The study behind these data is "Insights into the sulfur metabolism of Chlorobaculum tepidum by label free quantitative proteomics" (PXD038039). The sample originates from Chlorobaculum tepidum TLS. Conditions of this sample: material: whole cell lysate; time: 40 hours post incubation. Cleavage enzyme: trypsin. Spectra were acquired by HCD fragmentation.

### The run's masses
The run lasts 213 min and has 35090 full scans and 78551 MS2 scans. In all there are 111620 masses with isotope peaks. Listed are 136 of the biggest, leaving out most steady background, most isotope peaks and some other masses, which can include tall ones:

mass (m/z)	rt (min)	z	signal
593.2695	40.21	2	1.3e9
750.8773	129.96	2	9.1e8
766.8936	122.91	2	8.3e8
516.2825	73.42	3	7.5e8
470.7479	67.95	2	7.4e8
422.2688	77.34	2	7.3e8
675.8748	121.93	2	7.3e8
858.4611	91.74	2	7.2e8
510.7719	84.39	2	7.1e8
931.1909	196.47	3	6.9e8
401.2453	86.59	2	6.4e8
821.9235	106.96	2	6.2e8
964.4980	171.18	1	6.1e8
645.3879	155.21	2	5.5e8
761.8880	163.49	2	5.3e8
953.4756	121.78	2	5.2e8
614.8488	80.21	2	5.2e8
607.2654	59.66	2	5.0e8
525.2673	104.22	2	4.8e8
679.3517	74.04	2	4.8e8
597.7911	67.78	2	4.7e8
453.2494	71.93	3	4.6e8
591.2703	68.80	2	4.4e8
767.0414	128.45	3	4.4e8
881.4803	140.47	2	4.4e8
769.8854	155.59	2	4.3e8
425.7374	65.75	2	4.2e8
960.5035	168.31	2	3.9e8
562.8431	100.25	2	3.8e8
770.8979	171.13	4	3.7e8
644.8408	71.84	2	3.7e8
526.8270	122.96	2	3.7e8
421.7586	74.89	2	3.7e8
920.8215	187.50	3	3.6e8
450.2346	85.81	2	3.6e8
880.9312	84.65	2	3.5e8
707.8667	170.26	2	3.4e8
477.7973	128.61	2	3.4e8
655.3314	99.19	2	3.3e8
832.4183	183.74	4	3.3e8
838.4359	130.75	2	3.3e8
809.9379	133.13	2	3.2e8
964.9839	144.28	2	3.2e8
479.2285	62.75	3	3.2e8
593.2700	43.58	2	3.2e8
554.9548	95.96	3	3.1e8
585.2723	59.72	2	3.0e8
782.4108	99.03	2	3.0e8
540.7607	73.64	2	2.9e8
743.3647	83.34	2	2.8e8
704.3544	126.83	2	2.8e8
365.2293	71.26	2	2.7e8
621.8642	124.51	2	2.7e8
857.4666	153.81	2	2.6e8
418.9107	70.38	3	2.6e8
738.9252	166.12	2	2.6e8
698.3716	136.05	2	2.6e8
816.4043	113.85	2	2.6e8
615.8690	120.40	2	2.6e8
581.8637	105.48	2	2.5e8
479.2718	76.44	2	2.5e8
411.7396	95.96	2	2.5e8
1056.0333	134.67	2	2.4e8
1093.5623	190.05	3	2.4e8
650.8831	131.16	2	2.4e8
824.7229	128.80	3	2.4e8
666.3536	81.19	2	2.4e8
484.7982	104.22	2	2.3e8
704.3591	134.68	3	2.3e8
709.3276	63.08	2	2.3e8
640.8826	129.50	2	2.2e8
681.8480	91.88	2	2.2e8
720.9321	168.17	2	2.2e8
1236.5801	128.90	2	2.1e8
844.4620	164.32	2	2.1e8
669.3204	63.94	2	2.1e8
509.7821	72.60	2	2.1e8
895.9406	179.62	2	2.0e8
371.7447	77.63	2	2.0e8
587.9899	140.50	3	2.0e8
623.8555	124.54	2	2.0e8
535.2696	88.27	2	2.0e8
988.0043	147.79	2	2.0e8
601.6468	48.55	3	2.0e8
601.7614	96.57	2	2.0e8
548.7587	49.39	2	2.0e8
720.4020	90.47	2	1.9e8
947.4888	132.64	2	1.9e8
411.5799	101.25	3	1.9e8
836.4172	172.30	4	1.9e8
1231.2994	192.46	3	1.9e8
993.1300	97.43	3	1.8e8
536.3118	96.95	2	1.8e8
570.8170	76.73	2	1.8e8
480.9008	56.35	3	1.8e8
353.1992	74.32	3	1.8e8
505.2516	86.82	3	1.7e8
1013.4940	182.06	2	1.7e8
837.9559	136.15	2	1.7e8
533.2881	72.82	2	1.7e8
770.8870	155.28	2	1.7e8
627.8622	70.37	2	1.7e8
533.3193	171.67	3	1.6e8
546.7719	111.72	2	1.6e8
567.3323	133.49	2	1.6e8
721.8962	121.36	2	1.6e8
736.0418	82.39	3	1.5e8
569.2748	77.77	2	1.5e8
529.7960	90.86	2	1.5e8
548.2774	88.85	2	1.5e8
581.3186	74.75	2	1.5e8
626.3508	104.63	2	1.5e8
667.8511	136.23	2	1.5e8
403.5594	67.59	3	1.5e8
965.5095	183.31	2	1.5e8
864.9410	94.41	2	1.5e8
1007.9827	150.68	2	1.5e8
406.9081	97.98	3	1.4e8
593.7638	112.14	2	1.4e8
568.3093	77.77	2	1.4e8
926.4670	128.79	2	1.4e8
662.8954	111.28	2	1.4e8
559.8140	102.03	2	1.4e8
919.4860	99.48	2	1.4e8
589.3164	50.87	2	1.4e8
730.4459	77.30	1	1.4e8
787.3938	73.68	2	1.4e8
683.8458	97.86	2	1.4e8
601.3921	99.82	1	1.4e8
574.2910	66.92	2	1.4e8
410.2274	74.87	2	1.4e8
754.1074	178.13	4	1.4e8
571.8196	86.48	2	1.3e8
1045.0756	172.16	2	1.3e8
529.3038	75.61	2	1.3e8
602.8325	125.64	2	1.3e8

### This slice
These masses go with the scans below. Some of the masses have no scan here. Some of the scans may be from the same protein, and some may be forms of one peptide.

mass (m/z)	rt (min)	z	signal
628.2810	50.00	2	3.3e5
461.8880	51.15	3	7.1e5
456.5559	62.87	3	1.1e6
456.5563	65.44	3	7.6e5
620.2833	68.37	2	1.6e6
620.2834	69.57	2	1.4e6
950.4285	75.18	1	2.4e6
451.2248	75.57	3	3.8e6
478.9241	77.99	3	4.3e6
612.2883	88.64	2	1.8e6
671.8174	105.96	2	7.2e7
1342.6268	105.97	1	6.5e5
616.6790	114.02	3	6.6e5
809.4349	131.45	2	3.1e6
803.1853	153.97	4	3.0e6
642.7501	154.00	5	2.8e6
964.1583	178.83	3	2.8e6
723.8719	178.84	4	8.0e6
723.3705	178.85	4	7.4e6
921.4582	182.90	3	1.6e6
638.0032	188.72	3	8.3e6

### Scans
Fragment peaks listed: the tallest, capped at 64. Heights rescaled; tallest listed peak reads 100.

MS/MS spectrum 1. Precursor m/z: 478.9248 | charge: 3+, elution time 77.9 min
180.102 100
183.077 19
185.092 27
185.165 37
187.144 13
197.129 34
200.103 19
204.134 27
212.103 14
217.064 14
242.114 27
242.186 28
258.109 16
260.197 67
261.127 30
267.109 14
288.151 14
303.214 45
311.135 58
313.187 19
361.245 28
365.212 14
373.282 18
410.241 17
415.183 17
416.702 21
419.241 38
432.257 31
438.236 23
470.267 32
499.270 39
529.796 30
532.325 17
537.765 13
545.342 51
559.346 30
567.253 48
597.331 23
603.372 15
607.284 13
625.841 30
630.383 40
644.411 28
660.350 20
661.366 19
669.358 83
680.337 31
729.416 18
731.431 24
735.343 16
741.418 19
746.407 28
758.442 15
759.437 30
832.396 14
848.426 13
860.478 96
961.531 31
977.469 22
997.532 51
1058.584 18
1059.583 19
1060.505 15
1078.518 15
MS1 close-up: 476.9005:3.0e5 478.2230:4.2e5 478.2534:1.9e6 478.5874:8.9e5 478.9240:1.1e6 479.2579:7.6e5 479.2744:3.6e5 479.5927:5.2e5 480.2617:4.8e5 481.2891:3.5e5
Peak annotations:
m/z 185.092: b2
m/z 242.114: b3
m/z 242.186: y2-H2O
m/z 260.197: y2
m/z 288.151: b6²⁺
m/z 361.245: y3
m/z 410.241: a5
m/z 416.702: b8²⁺
m/z 438.236: b5
m/z 499.270: y8²⁺
m/z 537.765: b10²⁺
m/z 597.331: y10²⁺
m/z 603.372: y5
m/z 625.841: y11²⁺
m/z 660.350: y12-H2O²⁺
m/z 669.358: y12²⁺
m/z 731.431: y6
m/z 832.396: b8
m/z 860.478: y7
m/z 997.532: y8
Match: PSGPVHEQLETLK (very strong, 99%)
Source protein: Transcriptional regulator, putative (CT0903, Q8KDZ1)

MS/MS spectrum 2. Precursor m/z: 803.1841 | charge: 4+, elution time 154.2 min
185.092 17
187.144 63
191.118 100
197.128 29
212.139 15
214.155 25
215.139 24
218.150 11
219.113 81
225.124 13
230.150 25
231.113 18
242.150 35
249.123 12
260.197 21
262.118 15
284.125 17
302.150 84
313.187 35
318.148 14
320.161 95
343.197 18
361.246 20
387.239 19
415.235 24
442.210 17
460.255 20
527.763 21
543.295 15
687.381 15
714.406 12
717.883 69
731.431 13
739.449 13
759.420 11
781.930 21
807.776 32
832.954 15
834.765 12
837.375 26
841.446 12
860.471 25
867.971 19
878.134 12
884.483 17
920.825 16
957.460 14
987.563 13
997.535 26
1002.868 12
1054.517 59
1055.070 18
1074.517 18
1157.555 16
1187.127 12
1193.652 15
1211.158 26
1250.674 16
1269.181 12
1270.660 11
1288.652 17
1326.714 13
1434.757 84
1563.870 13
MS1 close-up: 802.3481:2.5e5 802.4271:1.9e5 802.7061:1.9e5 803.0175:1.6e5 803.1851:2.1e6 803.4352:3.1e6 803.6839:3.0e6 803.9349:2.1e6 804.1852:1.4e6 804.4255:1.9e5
Against scan 1, the neutral mass is about 1774.95 Da heavier. The peaks in common include that scan's y2, y3, y6, y7 and y8.
Peak annotations:
m/z 185.092: internal PS
m/z 187.144: internal TI-CO
m/z 191.118: a2
m/z 197.128: internal PV
m/z 212.139: internal TK-H2O
m/z 214.155: internal IQ-CO
m/z 215.139: internal TI
m/z 219.113: b2
m/z 230.150: internal TK
m/z 231.113: internal FT-H2O
m/z 242.150: internal IQ
m/z 249.123: internal FT
m/z 260.197: y2
m/z 262.118: internal FN
m/z 302.150: b3-H2O
m/z 313.187: internal PSK
m/z 320.161: b3
m/z 343.197: internal TIQ
m/z 361.246: y3
m/z 415.235: b4-H2O
m/z 460.255: internal PSKF
m/z 543.295: b5-H2O
m/z 687.381: internal PSKFNL
m/z 714.406: y6-NH3
m/z 717.883: y13²⁺
m/z 731.431: y6
m/z 781.930: y14²⁺
m/z 807.776: y22³⁺
m/z 860.471: y7
m/z 867.971: y16²⁺
m/z 997.535: y8
m/z 1055.070: y19²⁺
m/z 1193.652: y10
m/z 1211.158: y22²⁺
m/z 1250.674: y11
m/z 1434.757: y13
Match: AFTIQIDPSKFNLATKPSGPVHEQLETLK (very strong, 99%)
Source protein: Transcriptional regulator, putative (CT0903, Q8KDZ1)

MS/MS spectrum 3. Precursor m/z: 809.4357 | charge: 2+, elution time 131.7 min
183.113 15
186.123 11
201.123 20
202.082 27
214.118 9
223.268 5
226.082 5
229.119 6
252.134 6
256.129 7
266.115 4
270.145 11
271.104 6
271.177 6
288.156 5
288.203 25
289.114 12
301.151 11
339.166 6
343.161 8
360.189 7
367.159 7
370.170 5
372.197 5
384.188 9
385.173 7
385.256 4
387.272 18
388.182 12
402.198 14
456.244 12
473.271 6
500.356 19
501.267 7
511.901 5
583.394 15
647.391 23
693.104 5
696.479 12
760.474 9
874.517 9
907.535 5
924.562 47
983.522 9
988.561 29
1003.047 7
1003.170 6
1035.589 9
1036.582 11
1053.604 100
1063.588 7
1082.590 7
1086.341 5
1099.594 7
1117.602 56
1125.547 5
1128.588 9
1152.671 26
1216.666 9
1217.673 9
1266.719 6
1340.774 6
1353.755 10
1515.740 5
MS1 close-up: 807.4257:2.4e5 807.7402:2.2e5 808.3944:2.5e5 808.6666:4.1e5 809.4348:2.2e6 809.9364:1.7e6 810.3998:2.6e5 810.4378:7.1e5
Peak annotations:
m/z 183.113: b2-H2O
m/z 201.123: b2
m/z 270.145: b3-H2O
m/z 271.104: internal SSN-H2O
m/z 271.177: y2-NH3
m/z 288.156: b3
m/z 288.203: y2
m/z 289.114: internal SSN
m/z 301.151: internal SNV
m/z 343.161: internal NVE
m/z 384.188: b4-H2O
m/z 385.173: b4-NH3
m/z 387.272: y3
m/z 388.182: internal SSNV
m/z 402.198: b4
m/z 473.271: a5
m/z 500.356: y4
m/z 501.267: b5
m/z 583.394: y5-CH4SO
m/z 647.391: y5
m/z 696.479: y6-CH4SO
m/z 760.474: y6
m/z 874.517: y7
m/z 924.562: y8-CH4SO
m/z 988.561: y8
m/z 1053.604: y9-CH4SO
m/z 1099.594: y9-H2O
m/z 1117.602: y9
m/z 1152.671: y10-CH4SO
m/z 1216.666: y10
m/z 1217.673: y10 13C
m/z 1266.719: y11-CH4SO
m/z 1353.755: y12-CH4SO
Match: LSSNVENNLM[+15.9949]LVIR (very strong, 99%)
Source protein: Transcriptional regulator, putative (CT0903, Q8KDZ1)

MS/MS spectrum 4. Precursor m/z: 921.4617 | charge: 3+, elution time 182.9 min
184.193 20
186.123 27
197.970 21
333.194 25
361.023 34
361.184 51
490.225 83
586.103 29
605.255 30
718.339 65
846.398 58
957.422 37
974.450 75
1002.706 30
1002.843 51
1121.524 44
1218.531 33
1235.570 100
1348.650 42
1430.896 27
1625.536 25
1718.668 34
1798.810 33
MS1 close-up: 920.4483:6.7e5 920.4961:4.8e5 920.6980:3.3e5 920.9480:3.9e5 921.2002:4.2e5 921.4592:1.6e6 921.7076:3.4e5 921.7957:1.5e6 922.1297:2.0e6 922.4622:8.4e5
Peak annotations:
m/z 186.123: b2
m/z 333.194: b3
m/z 361.184: y3
m/z 490.225: y4
m/z 605.255: y5
m/z 718.339: y6
m/z 846.398: y7
m/z 957.422: y8-NH3
m/z 974.450: y8
m/z 1121.524: y9
m/z 1218.531: y10-NH3
m/z 1235.570: y10
m/z 1348.650: y11
Match: GKFEVEYLTLAYLNFQQLDEADR (very strong, 99%)
Source protein: Transcriptional regulator, putative (CT0903, Q8KDZ1)

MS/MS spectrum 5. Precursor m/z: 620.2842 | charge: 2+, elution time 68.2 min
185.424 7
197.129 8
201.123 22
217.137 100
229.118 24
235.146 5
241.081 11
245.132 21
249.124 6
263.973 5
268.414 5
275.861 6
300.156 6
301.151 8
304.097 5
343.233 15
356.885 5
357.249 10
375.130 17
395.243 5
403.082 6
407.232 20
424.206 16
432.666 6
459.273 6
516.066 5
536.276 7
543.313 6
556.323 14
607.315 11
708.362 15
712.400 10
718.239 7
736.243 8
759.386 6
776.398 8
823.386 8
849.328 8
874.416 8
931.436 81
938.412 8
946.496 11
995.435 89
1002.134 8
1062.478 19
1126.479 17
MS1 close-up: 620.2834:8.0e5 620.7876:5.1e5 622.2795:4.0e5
Peak annotations:
m/z 217.137: a2
m/z 245.132: b2
m/z 304.097: internal MGD
m/z 343.233: y3-CH4SO
m/z 407.232: y3
m/z 536.276: y4
m/z 543.313: y5-CH4SO
m/z 607.315: y5
m/z 708.362: y6
m/z 759.386: y7-CH4SO
m/z 823.386: y7
m/z 874.416: y8-CH4SO
m/z 931.436: y9-CH4SO
m/z 938.412: y8
m/z 995.435: y9
m/z 1062.478: y10-CH4SO
m/z 1126.479: y10
Match: LMGDDTAEM[+15.9949]IK (very strong, 99%)
Source protein: Transcriptional regulator, putative (CT0903, Q8KDZ1)

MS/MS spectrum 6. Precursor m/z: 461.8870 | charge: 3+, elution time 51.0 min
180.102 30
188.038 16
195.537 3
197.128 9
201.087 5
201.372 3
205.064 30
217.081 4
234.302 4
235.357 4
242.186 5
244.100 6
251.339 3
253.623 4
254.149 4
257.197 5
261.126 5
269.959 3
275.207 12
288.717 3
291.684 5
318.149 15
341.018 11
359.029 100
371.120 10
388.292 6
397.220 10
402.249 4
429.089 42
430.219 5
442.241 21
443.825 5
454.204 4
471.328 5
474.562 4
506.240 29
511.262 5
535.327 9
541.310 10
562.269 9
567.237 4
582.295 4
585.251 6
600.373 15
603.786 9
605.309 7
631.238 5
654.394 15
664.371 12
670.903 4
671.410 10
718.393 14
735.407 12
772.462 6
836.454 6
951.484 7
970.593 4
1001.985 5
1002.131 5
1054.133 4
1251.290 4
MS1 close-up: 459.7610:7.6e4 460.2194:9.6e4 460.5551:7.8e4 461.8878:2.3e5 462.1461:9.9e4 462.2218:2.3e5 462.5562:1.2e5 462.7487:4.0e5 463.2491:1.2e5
Peak annotations:
m/z 197.128: b2-CH4SO
m/z 254.149: b3-CH4SO
m/z 257.197: y2-H2O
m/z 261.126: b2
m/z 275.207: y2
m/z 318.149: b3
m/z 388.292: y3
m/z 471.328: y4-CH4SO
m/z 535.327: y4
m/z 562.269: y10²⁺
m/z 585.251: b6-CH4SO
m/z 600.373: y5-CH4SO
m/z 631.238: b6-H2O
m/z 664.371: y5
m/z 671.410: y6-CH4SO
m/z 735.407: y6
m/z 772.462: y7-CH4SO
m/z 836.454: y7
m/z 951.484: y8
Match: LM[+15.9949]GDDTAEM[+15.9949]IKK (very strong, 99%)
Source protein: Transcriptional regulator, putative (CT0903, Q8KDZ1)

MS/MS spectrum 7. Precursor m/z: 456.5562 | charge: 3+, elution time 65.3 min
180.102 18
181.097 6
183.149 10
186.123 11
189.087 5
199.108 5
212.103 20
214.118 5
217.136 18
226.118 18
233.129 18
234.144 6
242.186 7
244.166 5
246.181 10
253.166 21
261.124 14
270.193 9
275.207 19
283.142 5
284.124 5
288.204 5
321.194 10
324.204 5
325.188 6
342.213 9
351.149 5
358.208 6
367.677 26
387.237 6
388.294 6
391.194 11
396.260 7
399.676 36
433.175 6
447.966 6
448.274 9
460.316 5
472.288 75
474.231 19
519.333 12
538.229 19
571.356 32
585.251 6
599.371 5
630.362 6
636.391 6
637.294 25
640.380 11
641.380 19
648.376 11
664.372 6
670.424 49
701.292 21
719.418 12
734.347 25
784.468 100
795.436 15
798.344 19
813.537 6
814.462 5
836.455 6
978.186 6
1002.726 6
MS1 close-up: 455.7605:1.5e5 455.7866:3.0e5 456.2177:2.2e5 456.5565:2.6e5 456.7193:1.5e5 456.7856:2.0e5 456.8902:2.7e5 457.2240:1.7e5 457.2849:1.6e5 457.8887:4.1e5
Relative to scan 6, this peptide measures about 15.99 Da lighter. Recurring here: scan 6's b2, y2 and y3. Moved by the same mass: that scan's y4 to 519.333, y5 to 648.376, y6 to 719.418.
Peak annotations:
m/z 233.129: a2
m/z 261.124: b2
m/z 275.207: y2
m/z 388.294: y3
m/z 433.175: b4
m/z 519.333: y4
m/z 585.251: b6-CH4SO
m/z 630.362: y5-H2O
m/z 648.376: y5
m/z 719.418: y6
Match: LM[+15.9949]GDDTAEMIKK (strong, 90%)
Source protein: Transcriptional regulator, putative (CT0903, Q8KDZ1)
Likely co-fragmented peptide: KNVVPSLR/2 at m/z 456.78, with y2 288.204, b3 342.213, y4 472.288, y5 571.356, y6 670.424, y7 784.468

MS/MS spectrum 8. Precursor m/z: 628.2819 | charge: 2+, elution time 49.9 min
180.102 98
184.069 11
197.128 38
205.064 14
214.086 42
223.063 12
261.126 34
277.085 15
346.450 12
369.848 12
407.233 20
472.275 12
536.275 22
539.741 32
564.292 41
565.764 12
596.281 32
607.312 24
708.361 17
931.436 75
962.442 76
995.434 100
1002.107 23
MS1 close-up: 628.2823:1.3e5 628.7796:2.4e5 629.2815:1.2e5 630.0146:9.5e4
Relative to scan 5, the neutral mass is about 16.00 Da heavier. Shared peaks include that scan's y3, y4, y5, y6 and y9. Moved by the same mass: that scan's b2 to 261.126.
Peak annotations:
m/z 197.128: b2-CH4SO
m/z 261.126: b2
m/z 407.233: y3
m/z 472.275: y4-CH4SO
m/z 536.275: y4
m/z 596.281: precursor-CH4SO²⁺
m/z 607.312: y5
m/z 708.361: y6
m/z 931.436: y9-CH4SO
m/z 995.434: y9
Match: LM[+15.9949]GDDTAEM[+15.9949]IK (very strong, 99%)
Source protein: Transcriptional regulator, putative (CT0903, Q8KDZ1)

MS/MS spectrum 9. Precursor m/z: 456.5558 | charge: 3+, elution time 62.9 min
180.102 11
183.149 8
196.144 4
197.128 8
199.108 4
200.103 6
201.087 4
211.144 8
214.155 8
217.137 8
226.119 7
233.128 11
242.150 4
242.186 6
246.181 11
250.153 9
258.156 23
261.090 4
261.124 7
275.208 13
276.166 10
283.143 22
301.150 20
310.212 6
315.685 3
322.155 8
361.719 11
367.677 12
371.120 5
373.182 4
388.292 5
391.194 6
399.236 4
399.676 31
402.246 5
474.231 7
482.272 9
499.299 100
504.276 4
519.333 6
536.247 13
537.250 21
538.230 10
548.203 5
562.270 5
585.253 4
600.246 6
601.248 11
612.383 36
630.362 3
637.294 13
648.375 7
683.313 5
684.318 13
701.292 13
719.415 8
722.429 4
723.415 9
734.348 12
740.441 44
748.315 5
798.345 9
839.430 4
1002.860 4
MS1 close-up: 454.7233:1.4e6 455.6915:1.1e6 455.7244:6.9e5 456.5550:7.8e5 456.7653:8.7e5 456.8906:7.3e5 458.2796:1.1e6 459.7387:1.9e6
Same precursor as scan 7, but 2 min earlier. Recurring here: scan 7's b2, y2, y3, y4, y5 and y6.
Peak annotations:
m/z 197.128: b2-CH4SO
m/z 261.124: b2
m/z 275.208: y2
m/z 315.685: y5-H2O²⁺
m/z 388.292: y3
m/z 519.333: y4
m/z 548.203: b5
m/z 585.253: b6-CH4SO
m/z 630.362: y5-H2O
m/z 648.375: y5
m/z 719.415: y6
Match: LM[+15.9949]GDDTAEMIKK (strong, 90%)
Source protein: Transcriptional regulator, putative (CT0903, Q8KDZ1)
Likely co-fragmented peptide: TAQLPQVR/2 at m/z 456.77, with b3 301.150, y3 402.246, y4 499.299, y5 612.383, y6 740.441

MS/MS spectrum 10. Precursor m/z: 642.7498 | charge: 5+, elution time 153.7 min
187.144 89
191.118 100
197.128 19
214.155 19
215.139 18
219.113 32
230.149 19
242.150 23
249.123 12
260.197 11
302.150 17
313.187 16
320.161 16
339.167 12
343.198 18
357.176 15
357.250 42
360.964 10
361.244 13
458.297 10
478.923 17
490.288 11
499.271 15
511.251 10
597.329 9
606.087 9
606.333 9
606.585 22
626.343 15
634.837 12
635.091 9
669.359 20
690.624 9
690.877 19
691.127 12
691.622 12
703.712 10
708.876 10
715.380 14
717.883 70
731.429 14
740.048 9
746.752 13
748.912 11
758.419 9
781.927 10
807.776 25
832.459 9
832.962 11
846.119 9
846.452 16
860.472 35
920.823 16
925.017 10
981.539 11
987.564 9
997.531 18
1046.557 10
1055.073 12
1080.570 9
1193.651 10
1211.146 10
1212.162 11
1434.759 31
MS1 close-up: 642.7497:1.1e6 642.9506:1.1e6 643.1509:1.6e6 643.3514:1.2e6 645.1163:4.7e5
The same neutral mass as scan 2, in a different charge state. Recurring here: scan 2's y7, y8, y10, y13, y13²⁺, y14²⁺, y19²⁺ and y22³⁺.
Peak annotations:
m/z 187.144: internal TI-CO
m/z 191.118: a2
m/z 197.128: internal PV
m/z 214.155: internal IQ-CO
m/z 215.139: internal TI
m/z 219.113: b2
m/z 230.149: internal TK
m/z 242.150: internal IQ
m/z 249.123: internal FT
m/z 260.197: y2
m/z 302.150: b3-H2O
m/z 313.187: internal PSK
m/z 320.161: b3
m/z 339.167: internal PSGP
m/z 343.198: internal TIQ
m/z 357.176: internal QID
m/z 361.244: y3
m/z 478.923: y13³⁺
m/z 490.288: y4
m/z 499.271: y8²⁺
m/z 597.329: y10²⁺
m/z 669.359: y12²⁺
m/z 703.712: y19³⁺
m/z 708.876: y13-H2O²⁺
m/z 717.883: y13²⁺
m/z 731.429: y6
m/z 781.927: y14²⁺
m/z 807.776: y22³⁺
m/z 832.459: y15²⁺
m/z 832.962: y15²⁺ 13C
m/z 846.119: y23³⁺
m/z 846.452: y23³⁺ 13C
m/z 860.472: y7
m/z 981.539: y18²⁺
m/z 997.531: y8
m/z 1046.557: y19-NH3²⁺
m/z 1055.073: y19²⁺
m/z 1193.651: y10
m/z 1434.759: y13
Match: AFTIQIDPSKFNLATKPSGPVHEQLETLK (very strong, 99%)
Source protein: Transcriptional regulator, putative (CT0903, Q8KDZ1)

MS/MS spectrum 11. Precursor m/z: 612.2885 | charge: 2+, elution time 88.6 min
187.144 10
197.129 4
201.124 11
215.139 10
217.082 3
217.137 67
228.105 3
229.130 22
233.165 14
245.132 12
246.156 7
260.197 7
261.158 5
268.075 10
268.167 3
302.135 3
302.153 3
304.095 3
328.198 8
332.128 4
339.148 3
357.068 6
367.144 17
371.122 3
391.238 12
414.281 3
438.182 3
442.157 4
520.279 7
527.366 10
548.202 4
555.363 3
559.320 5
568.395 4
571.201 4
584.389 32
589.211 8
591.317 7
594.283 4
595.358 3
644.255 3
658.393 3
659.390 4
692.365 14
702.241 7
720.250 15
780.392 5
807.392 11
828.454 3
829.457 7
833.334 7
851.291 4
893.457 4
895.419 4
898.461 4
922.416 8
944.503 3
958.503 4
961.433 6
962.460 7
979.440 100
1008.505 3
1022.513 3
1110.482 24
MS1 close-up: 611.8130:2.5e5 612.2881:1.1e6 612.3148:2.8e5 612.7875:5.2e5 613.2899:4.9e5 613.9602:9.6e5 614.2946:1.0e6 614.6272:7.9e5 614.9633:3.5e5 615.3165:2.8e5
Relative to scan 5, the neutral mass is about 15.99 Da lighter. Shared peaks include scan 5's b2. Shifted by that mass: scan 5's y3 to 391.238, y4 to 520.279, y5 to 591.317, y6 to 692.365, y7 to 807.392.
Peak annotations:
m/z 217.082: internal DT
m/z 217.137: a2
m/z 245.132: b2
m/z 260.197: y2
m/z 302.135: internal TAE
m/z 302.153: b3
m/z 304.095: internal MGD
m/z 332.128: internal AEM
m/z 391.238: y3
m/z 520.279: y4
m/z 591.317: y5
m/z 692.365: y6
m/z 807.392: y7
m/z 833.334: b8
m/z 922.416: y8
m/z 961.433: y9-H2O
m/z 979.440: y9
m/z 1110.482: y10
Match: LMGDDTAEMIK (very strong, 99%)
Source protein: Transcriptional regulator, putative (CT0903, Q8KDZ1)

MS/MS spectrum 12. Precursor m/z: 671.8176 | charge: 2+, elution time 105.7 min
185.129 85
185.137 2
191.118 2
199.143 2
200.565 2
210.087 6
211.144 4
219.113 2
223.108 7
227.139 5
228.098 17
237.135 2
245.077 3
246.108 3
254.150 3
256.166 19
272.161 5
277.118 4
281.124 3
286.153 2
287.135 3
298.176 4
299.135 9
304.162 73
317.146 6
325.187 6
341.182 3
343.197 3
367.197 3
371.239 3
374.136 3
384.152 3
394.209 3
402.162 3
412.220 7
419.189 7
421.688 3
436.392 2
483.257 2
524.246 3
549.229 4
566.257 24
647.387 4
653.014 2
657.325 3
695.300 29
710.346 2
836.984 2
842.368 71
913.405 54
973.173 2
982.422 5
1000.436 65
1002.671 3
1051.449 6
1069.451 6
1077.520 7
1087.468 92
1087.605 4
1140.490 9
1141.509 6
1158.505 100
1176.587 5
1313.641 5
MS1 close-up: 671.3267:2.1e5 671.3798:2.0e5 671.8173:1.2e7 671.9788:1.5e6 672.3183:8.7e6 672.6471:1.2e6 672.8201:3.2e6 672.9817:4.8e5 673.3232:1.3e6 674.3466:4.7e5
Peak annotations:
m/z 185.129: b2
m/z 191.118: internal AF-CO
m/z 219.113: internal AF
m/z 228.098: internal ASS-H2O
m/z 245.077: internal DE
m/z 246.108: internal ASS
m/z 254.150: internal LAS-H2O
m/z 256.166: b3
m/z 272.161: internal LAS
m/z 277.118: internal FE
m/z 286.153: y2-H2O
m/z 287.135: y2-NH3
m/z 304.162: y2
m/z 317.146: internal ASSA
m/z 325.187: b4-H2O
m/z 343.197: b4
m/z 402.162: y3-NH3
m/z 412.220: b5-H2O
m/z 419.189: y3
m/z 421.688: y6²⁺
m/z 483.257: b6-H2O
m/z 549.229: y4-NH3
m/z 566.257: y4
m/z 695.300: y5
m/z 842.368: y6
m/z 913.405: y7
m/z 982.422: y8-H2O
m/z 1000.436: y8
m/z 1069.451: y9-H2O
m/z 1087.468: y9
m/z 1140.490: y10-H2O
m/z 1158.505: y10
Match: ALASSAFEFDER (very strong, 99%)
Source protein: Transcriptional regulator, putative (CT0903, Q8KDZ1)

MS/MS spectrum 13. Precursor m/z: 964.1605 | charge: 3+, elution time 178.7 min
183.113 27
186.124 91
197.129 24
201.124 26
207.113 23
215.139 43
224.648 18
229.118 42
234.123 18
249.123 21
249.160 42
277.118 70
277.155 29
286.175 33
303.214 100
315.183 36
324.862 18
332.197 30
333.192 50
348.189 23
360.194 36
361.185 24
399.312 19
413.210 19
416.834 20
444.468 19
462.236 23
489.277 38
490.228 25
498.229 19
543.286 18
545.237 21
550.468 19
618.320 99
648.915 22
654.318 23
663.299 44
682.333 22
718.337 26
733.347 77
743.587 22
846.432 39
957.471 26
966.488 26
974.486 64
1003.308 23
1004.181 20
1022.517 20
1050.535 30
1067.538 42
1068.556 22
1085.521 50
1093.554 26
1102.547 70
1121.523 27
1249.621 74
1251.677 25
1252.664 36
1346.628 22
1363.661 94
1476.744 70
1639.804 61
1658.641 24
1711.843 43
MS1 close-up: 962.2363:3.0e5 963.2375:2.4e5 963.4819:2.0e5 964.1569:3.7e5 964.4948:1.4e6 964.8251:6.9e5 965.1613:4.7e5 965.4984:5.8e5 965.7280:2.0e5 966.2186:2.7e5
Relative to scan 4, this peptide measures about 128.10 Da heavier. Shared peaks include that scan's b2 and b3. Moved by the same mass: that scan's y3 to 489.277 (y4 here), y4 to 618.320 (y5 here), y5 to 733.347 (y6 here), y6 to 846.432 (y7 here), y7 to 974.486 (y8 here).
Peak annotations:
m/z 186.124: b2
m/z 197.129: internal LT-H2O
m/z 201.124: internal EV-CO
m/z 215.139: internal LT
m/z 229.118: internal EV
m/z 249.123: internal FE-CO
m/z 249.160: internal YL-CO
m/z 277.118: internal FE
m/z 277.155: internal YL
m/z 286.175: internal TLA
m/z 303.214: y2
m/z 315.183: b3-H2O
m/z 333.192: b3
m/z 348.189: internal LAY
m/z 462.236: b4
m/z 489.277: y4
m/z 618.320: y5
m/z 682.333: y11²⁺
m/z 733.347: y6
m/z 846.432: y7
m/z 957.471: y8-NH3
m/z 966.488: b8
m/z 974.486: y8
m/z 1067.538: b9
m/z 1085.521: y9-NH3
m/z 1102.547: y9
m/z 1249.621: y10
m/z 1346.628: y11-NH3
m/z 1363.661: y11
m/z 1476.744: y12
m/z 1639.804: y13
Match: GKFEVEYLTLAYLNFQQLDEADRK (very strong, 99%)
Source protein: Transcriptional regulator, putative (CT0903, Q8KDZ1)

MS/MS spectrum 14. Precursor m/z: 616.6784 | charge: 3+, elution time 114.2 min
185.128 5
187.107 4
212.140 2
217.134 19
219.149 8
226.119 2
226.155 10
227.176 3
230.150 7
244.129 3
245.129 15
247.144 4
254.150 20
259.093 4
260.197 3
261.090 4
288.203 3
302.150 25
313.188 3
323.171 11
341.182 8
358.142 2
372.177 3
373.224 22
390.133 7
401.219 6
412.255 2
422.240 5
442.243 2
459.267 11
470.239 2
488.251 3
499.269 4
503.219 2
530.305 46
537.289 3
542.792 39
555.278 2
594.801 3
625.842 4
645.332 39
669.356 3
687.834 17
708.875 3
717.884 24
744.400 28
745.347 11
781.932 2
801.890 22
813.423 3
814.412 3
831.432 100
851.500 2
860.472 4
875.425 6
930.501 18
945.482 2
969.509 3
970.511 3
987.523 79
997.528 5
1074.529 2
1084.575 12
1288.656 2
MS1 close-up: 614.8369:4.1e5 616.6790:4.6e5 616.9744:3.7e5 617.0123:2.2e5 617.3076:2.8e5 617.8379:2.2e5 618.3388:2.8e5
Against scan 1, the neutral mass is about 413.26 Da heavier. Shared peaks include that scan's y2, y7, y8, y8²⁺, y11²⁺ and y12²⁺. Moved by the same mass, divided by the ion's charge: scan 1's b5 to 851.500 (b9 here), b10²⁺ to 744.400 (b14²⁺ here).
Peak annotations:
m/z 185.128: b2
m/z 260.197: y2
m/z 499.269: y8²⁺
m/z 625.842: y11²⁺
m/z 669.356: y12²⁺
m/z 708.875: y13-H2O²⁺
m/z 717.884: y13²⁺
m/z 744.400: b14²⁺
m/z 781.932: y14²⁺
m/z 851.500: b9
m/z 860.472: y7
m/z 997.528: y8
Match: LATKPSGPVHEQLETLK (strong, 90%)
Source protein: Transcriptional regulator, putative (CT0903, Q8KDZ1)

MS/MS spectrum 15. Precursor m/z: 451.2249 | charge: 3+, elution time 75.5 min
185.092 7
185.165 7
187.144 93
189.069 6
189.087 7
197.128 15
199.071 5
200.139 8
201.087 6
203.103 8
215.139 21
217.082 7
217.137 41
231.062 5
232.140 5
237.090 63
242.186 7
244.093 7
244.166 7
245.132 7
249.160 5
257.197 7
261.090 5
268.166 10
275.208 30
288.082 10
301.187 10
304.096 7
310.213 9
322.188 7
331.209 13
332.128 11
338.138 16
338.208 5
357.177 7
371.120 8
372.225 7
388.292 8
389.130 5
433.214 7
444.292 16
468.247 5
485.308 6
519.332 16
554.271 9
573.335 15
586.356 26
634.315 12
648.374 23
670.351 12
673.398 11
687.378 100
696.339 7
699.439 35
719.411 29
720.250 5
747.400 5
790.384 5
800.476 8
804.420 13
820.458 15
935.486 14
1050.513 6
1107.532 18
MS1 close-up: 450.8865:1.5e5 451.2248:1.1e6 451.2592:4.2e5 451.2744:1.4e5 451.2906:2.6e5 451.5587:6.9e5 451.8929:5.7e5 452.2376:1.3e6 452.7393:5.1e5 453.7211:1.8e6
Compared with scan 9, this peptide measures about 15.99 Da lighter. The peaks in common include that scan's y2, y3, y4, y5 and y6. Moved by the same mass: scan 9's b2 to 245.132.
Peak annotations:
m/z 217.137: a2
m/z 245.132: b2
m/z 257.197: y2-H2O
m/z 275.208: y2
m/z 288.082: internal GDD
m/z 304.096: internal MGD
m/z 332.128: internal AEM
m/z 388.292: y3
m/z 389.130: internal GDDT
m/z 468.247: y8²⁺
m/z 519.332: y4
m/z 554.271: y10²⁺
m/z 648.374: y5
m/z 719.411: y6
m/z 820.458: y7
m/z 935.486: y8
m/z 1050.513: y9
m/z 1107.532: y10
Match: LMGDDTAEMIKK (very strong, 99%)
Source protein: Transcriptional regulator, putative (CT0903, Q8KDZ1)
Likely co-fragmented peptide: TLNELVGR/2 at m/z 451.26, with b2 215.139, y2 232.140, y3 331.209, y4 444.292, y5 573.335, y6 687.378

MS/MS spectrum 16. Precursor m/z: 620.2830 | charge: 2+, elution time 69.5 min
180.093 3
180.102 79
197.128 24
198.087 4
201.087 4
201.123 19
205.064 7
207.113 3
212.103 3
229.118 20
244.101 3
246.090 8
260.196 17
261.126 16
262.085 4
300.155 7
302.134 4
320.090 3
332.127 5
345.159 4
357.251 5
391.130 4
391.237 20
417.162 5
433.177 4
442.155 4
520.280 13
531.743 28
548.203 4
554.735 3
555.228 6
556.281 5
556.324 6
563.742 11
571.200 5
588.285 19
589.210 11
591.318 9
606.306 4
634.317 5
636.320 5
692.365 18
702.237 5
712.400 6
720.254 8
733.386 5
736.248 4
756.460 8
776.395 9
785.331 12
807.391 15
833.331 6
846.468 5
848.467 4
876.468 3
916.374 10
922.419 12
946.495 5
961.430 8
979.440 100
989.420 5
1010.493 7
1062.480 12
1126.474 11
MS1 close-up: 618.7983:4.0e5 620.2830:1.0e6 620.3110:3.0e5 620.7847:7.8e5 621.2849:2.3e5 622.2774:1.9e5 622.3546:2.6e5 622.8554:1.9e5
Compared with scan 8, the neutral mass is about 16.00 Da lighter. Shared peaks include that scan's b2. Shifted by that mass: that scan's y3 to 391.237, y4 to 520.280, y5 to 591.318, y6 to 692.365, y9 to 979.440.
Peak annotations:
m/z 197.128: b2-CH4SO
m/z 260.196: y2
m/z 261.126: b2
m/z 302.134: internal TAE
m/z 320.090: internal M[+15.9949]GD
m/z 332.127: internal AEM
m/z 391.237: y3
m/z 417.162: internal DTAE
m/z 433.177: b4
m/z 520.280: y4
m/z 531.743: y10-CH4SO²⁺
m/z 548.203: b5
m/z 554.735: y10-H2O²⁺
m/z 555.228: y10-NH3²⁺
m/z 563.742: y10²⁺
m/z 588.285: precursor-CH4SO²⁺
m/z 591.318: y5
m/z 692.365: y6
m/z 785.331: b8-CH4SO
m/z 807.391: y7
m/z 916.374: b9-CH4SO
m/z 922.419: y8
m/z 961.430: y9-H2O
m/z 979.440: y9
m/z 1062.480: y10-CH4SO
m/z 1126.474: y10
Match: LM[+15.9949]GDDTAEMIK (very strong, 99%)
Source protein: Transcriptional regulator, putative (CT0903, Q8KDZ1)
Likely co-fragmented peptide: M[+15.9949]NELVEAATRS/2 at m/z 618.80, with b2 262.085, b3 391.130, y6 634.317, y7 733.386, y8 846.468

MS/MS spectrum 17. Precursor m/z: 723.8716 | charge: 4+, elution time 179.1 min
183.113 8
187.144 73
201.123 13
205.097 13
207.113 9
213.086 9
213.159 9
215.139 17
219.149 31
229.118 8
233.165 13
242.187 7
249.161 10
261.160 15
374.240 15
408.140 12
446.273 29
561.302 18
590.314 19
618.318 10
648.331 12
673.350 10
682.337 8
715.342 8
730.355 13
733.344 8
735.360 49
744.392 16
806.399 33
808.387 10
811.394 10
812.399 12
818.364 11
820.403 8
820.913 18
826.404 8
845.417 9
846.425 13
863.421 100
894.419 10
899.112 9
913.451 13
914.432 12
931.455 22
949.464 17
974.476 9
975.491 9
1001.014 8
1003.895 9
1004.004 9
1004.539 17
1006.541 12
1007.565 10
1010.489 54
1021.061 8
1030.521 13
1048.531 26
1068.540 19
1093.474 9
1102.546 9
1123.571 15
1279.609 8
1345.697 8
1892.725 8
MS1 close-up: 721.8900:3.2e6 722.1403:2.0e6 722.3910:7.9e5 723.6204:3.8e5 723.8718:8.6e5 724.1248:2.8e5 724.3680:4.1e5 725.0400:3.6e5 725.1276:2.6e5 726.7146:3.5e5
Peak annotations:
m/z 561.302: b5
m/z 618.318: y5
m/z 682.337: y11²⁺
m/z 715.342: y6-H2O
m/z 730.355: y12-NH3²⁺
m/z 733.344: y6
m/z 811.394: y13-H2O²⁺
m/z 820.403: y13²⁺
m/z 846.425: y7
m/z 949.464: b8-NH3
m/z 974.476: y8
m/z 1102.546: y9
Match: GKFEVEYLTLAYLNFQQLDEADRK via the M+2 peak (strong, 90%)
Source protein: Transcriptional regulator, putative (CT0903, Q8KDZ1)

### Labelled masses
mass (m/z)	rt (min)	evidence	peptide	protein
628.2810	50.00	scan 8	LM[+15.9949]GDDTAEM[+15.9949]IK	Transcriptional regulator, putative (Q8KDZ1)
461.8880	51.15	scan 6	LM[+15.9949]GDDTAEM[+15.9949]IKK	Transcriptional regulator, putative (Q8KDZ1)
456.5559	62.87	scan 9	LM[+15.9949]GDDTAEMIKK	Transcriptional regulator, putative (Q8KDZ1)
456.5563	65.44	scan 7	LM[+15.9949]GDDTAEMIKK	Transcriptional regulator, putative (Q8KDZ1)
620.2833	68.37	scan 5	LMGDDTAEM[+15.9949]IK	Transcriptional regulator, putative (Q8KDZ1)
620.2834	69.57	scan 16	LM[+15.9949]GDDTAEMIK	Transcriptional regulator, putative (Q8KDZ1)
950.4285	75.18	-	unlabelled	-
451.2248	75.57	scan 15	LMGDDTAEMIKK	Transcriptional regulator, putative (Q8KDZ1)
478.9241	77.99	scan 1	PSGPVHEQLETLK	Transcriptional regulator, putative (Q8KDZ1)
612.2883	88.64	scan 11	LMGDDTAEMIK	Transcriptional regulator, putative (Q8KDZ1)
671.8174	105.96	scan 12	ALASSAFEFDER	Transcriptional regulator, putative (Q8KDZ1)
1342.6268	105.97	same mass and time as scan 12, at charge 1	ALASSAFEFDER	Transcriptional regulator, putative (Q8KDZ1)
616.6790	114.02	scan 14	LATKPSGPVHEQLETLK	Transcriptional regulator, putative (Q8KDZ1)
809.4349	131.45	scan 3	LSSNVENNLM[+15.9949]LVIR	Transcriptional regulator, putative (Q8KDZ1)
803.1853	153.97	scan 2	AFTIQIDPSKFNLATKPSGPVHEQLETLK	Transcriptional regulator, putative (Q8KDZ1)
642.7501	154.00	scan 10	AFTIQIDPSKFNLATKPSGPVHEQLETLK	Transcriptional regulator, putative (Q8KDZ1)
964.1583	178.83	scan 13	GKFEVEYLTLAYLNFQQLDEADRK	Transcriptional regulator, putative (Q8KDZ1)
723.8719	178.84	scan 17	GKFEVEYLTLAYLNFQQLDEADRK via the M+2 peak	Transcriptional regulator, putative (Q8KDZ1)
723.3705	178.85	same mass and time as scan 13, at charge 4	GKFEVEYLTLAYLNFQQLDEADRK	Transcriptional regulator, putative (Q8KDZ1)
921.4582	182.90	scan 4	GKFEVEYLTLAYLNFQQLDEADR	Transcriptional regulator, putative (Q8KDZ1)
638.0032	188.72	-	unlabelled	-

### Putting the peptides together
- Scans 1, 2, 3, 4, 5, 6, 7, 8, 9, 10, 11, 12, 13, 14, 15, 16 and 17: 9 peptides of Transcriptional regulator, putative (CT0903, Q8KDZ1). These scans cover residues 20-48, 54-67, 75-86, 91-114 and 160-171 of its 242 residues.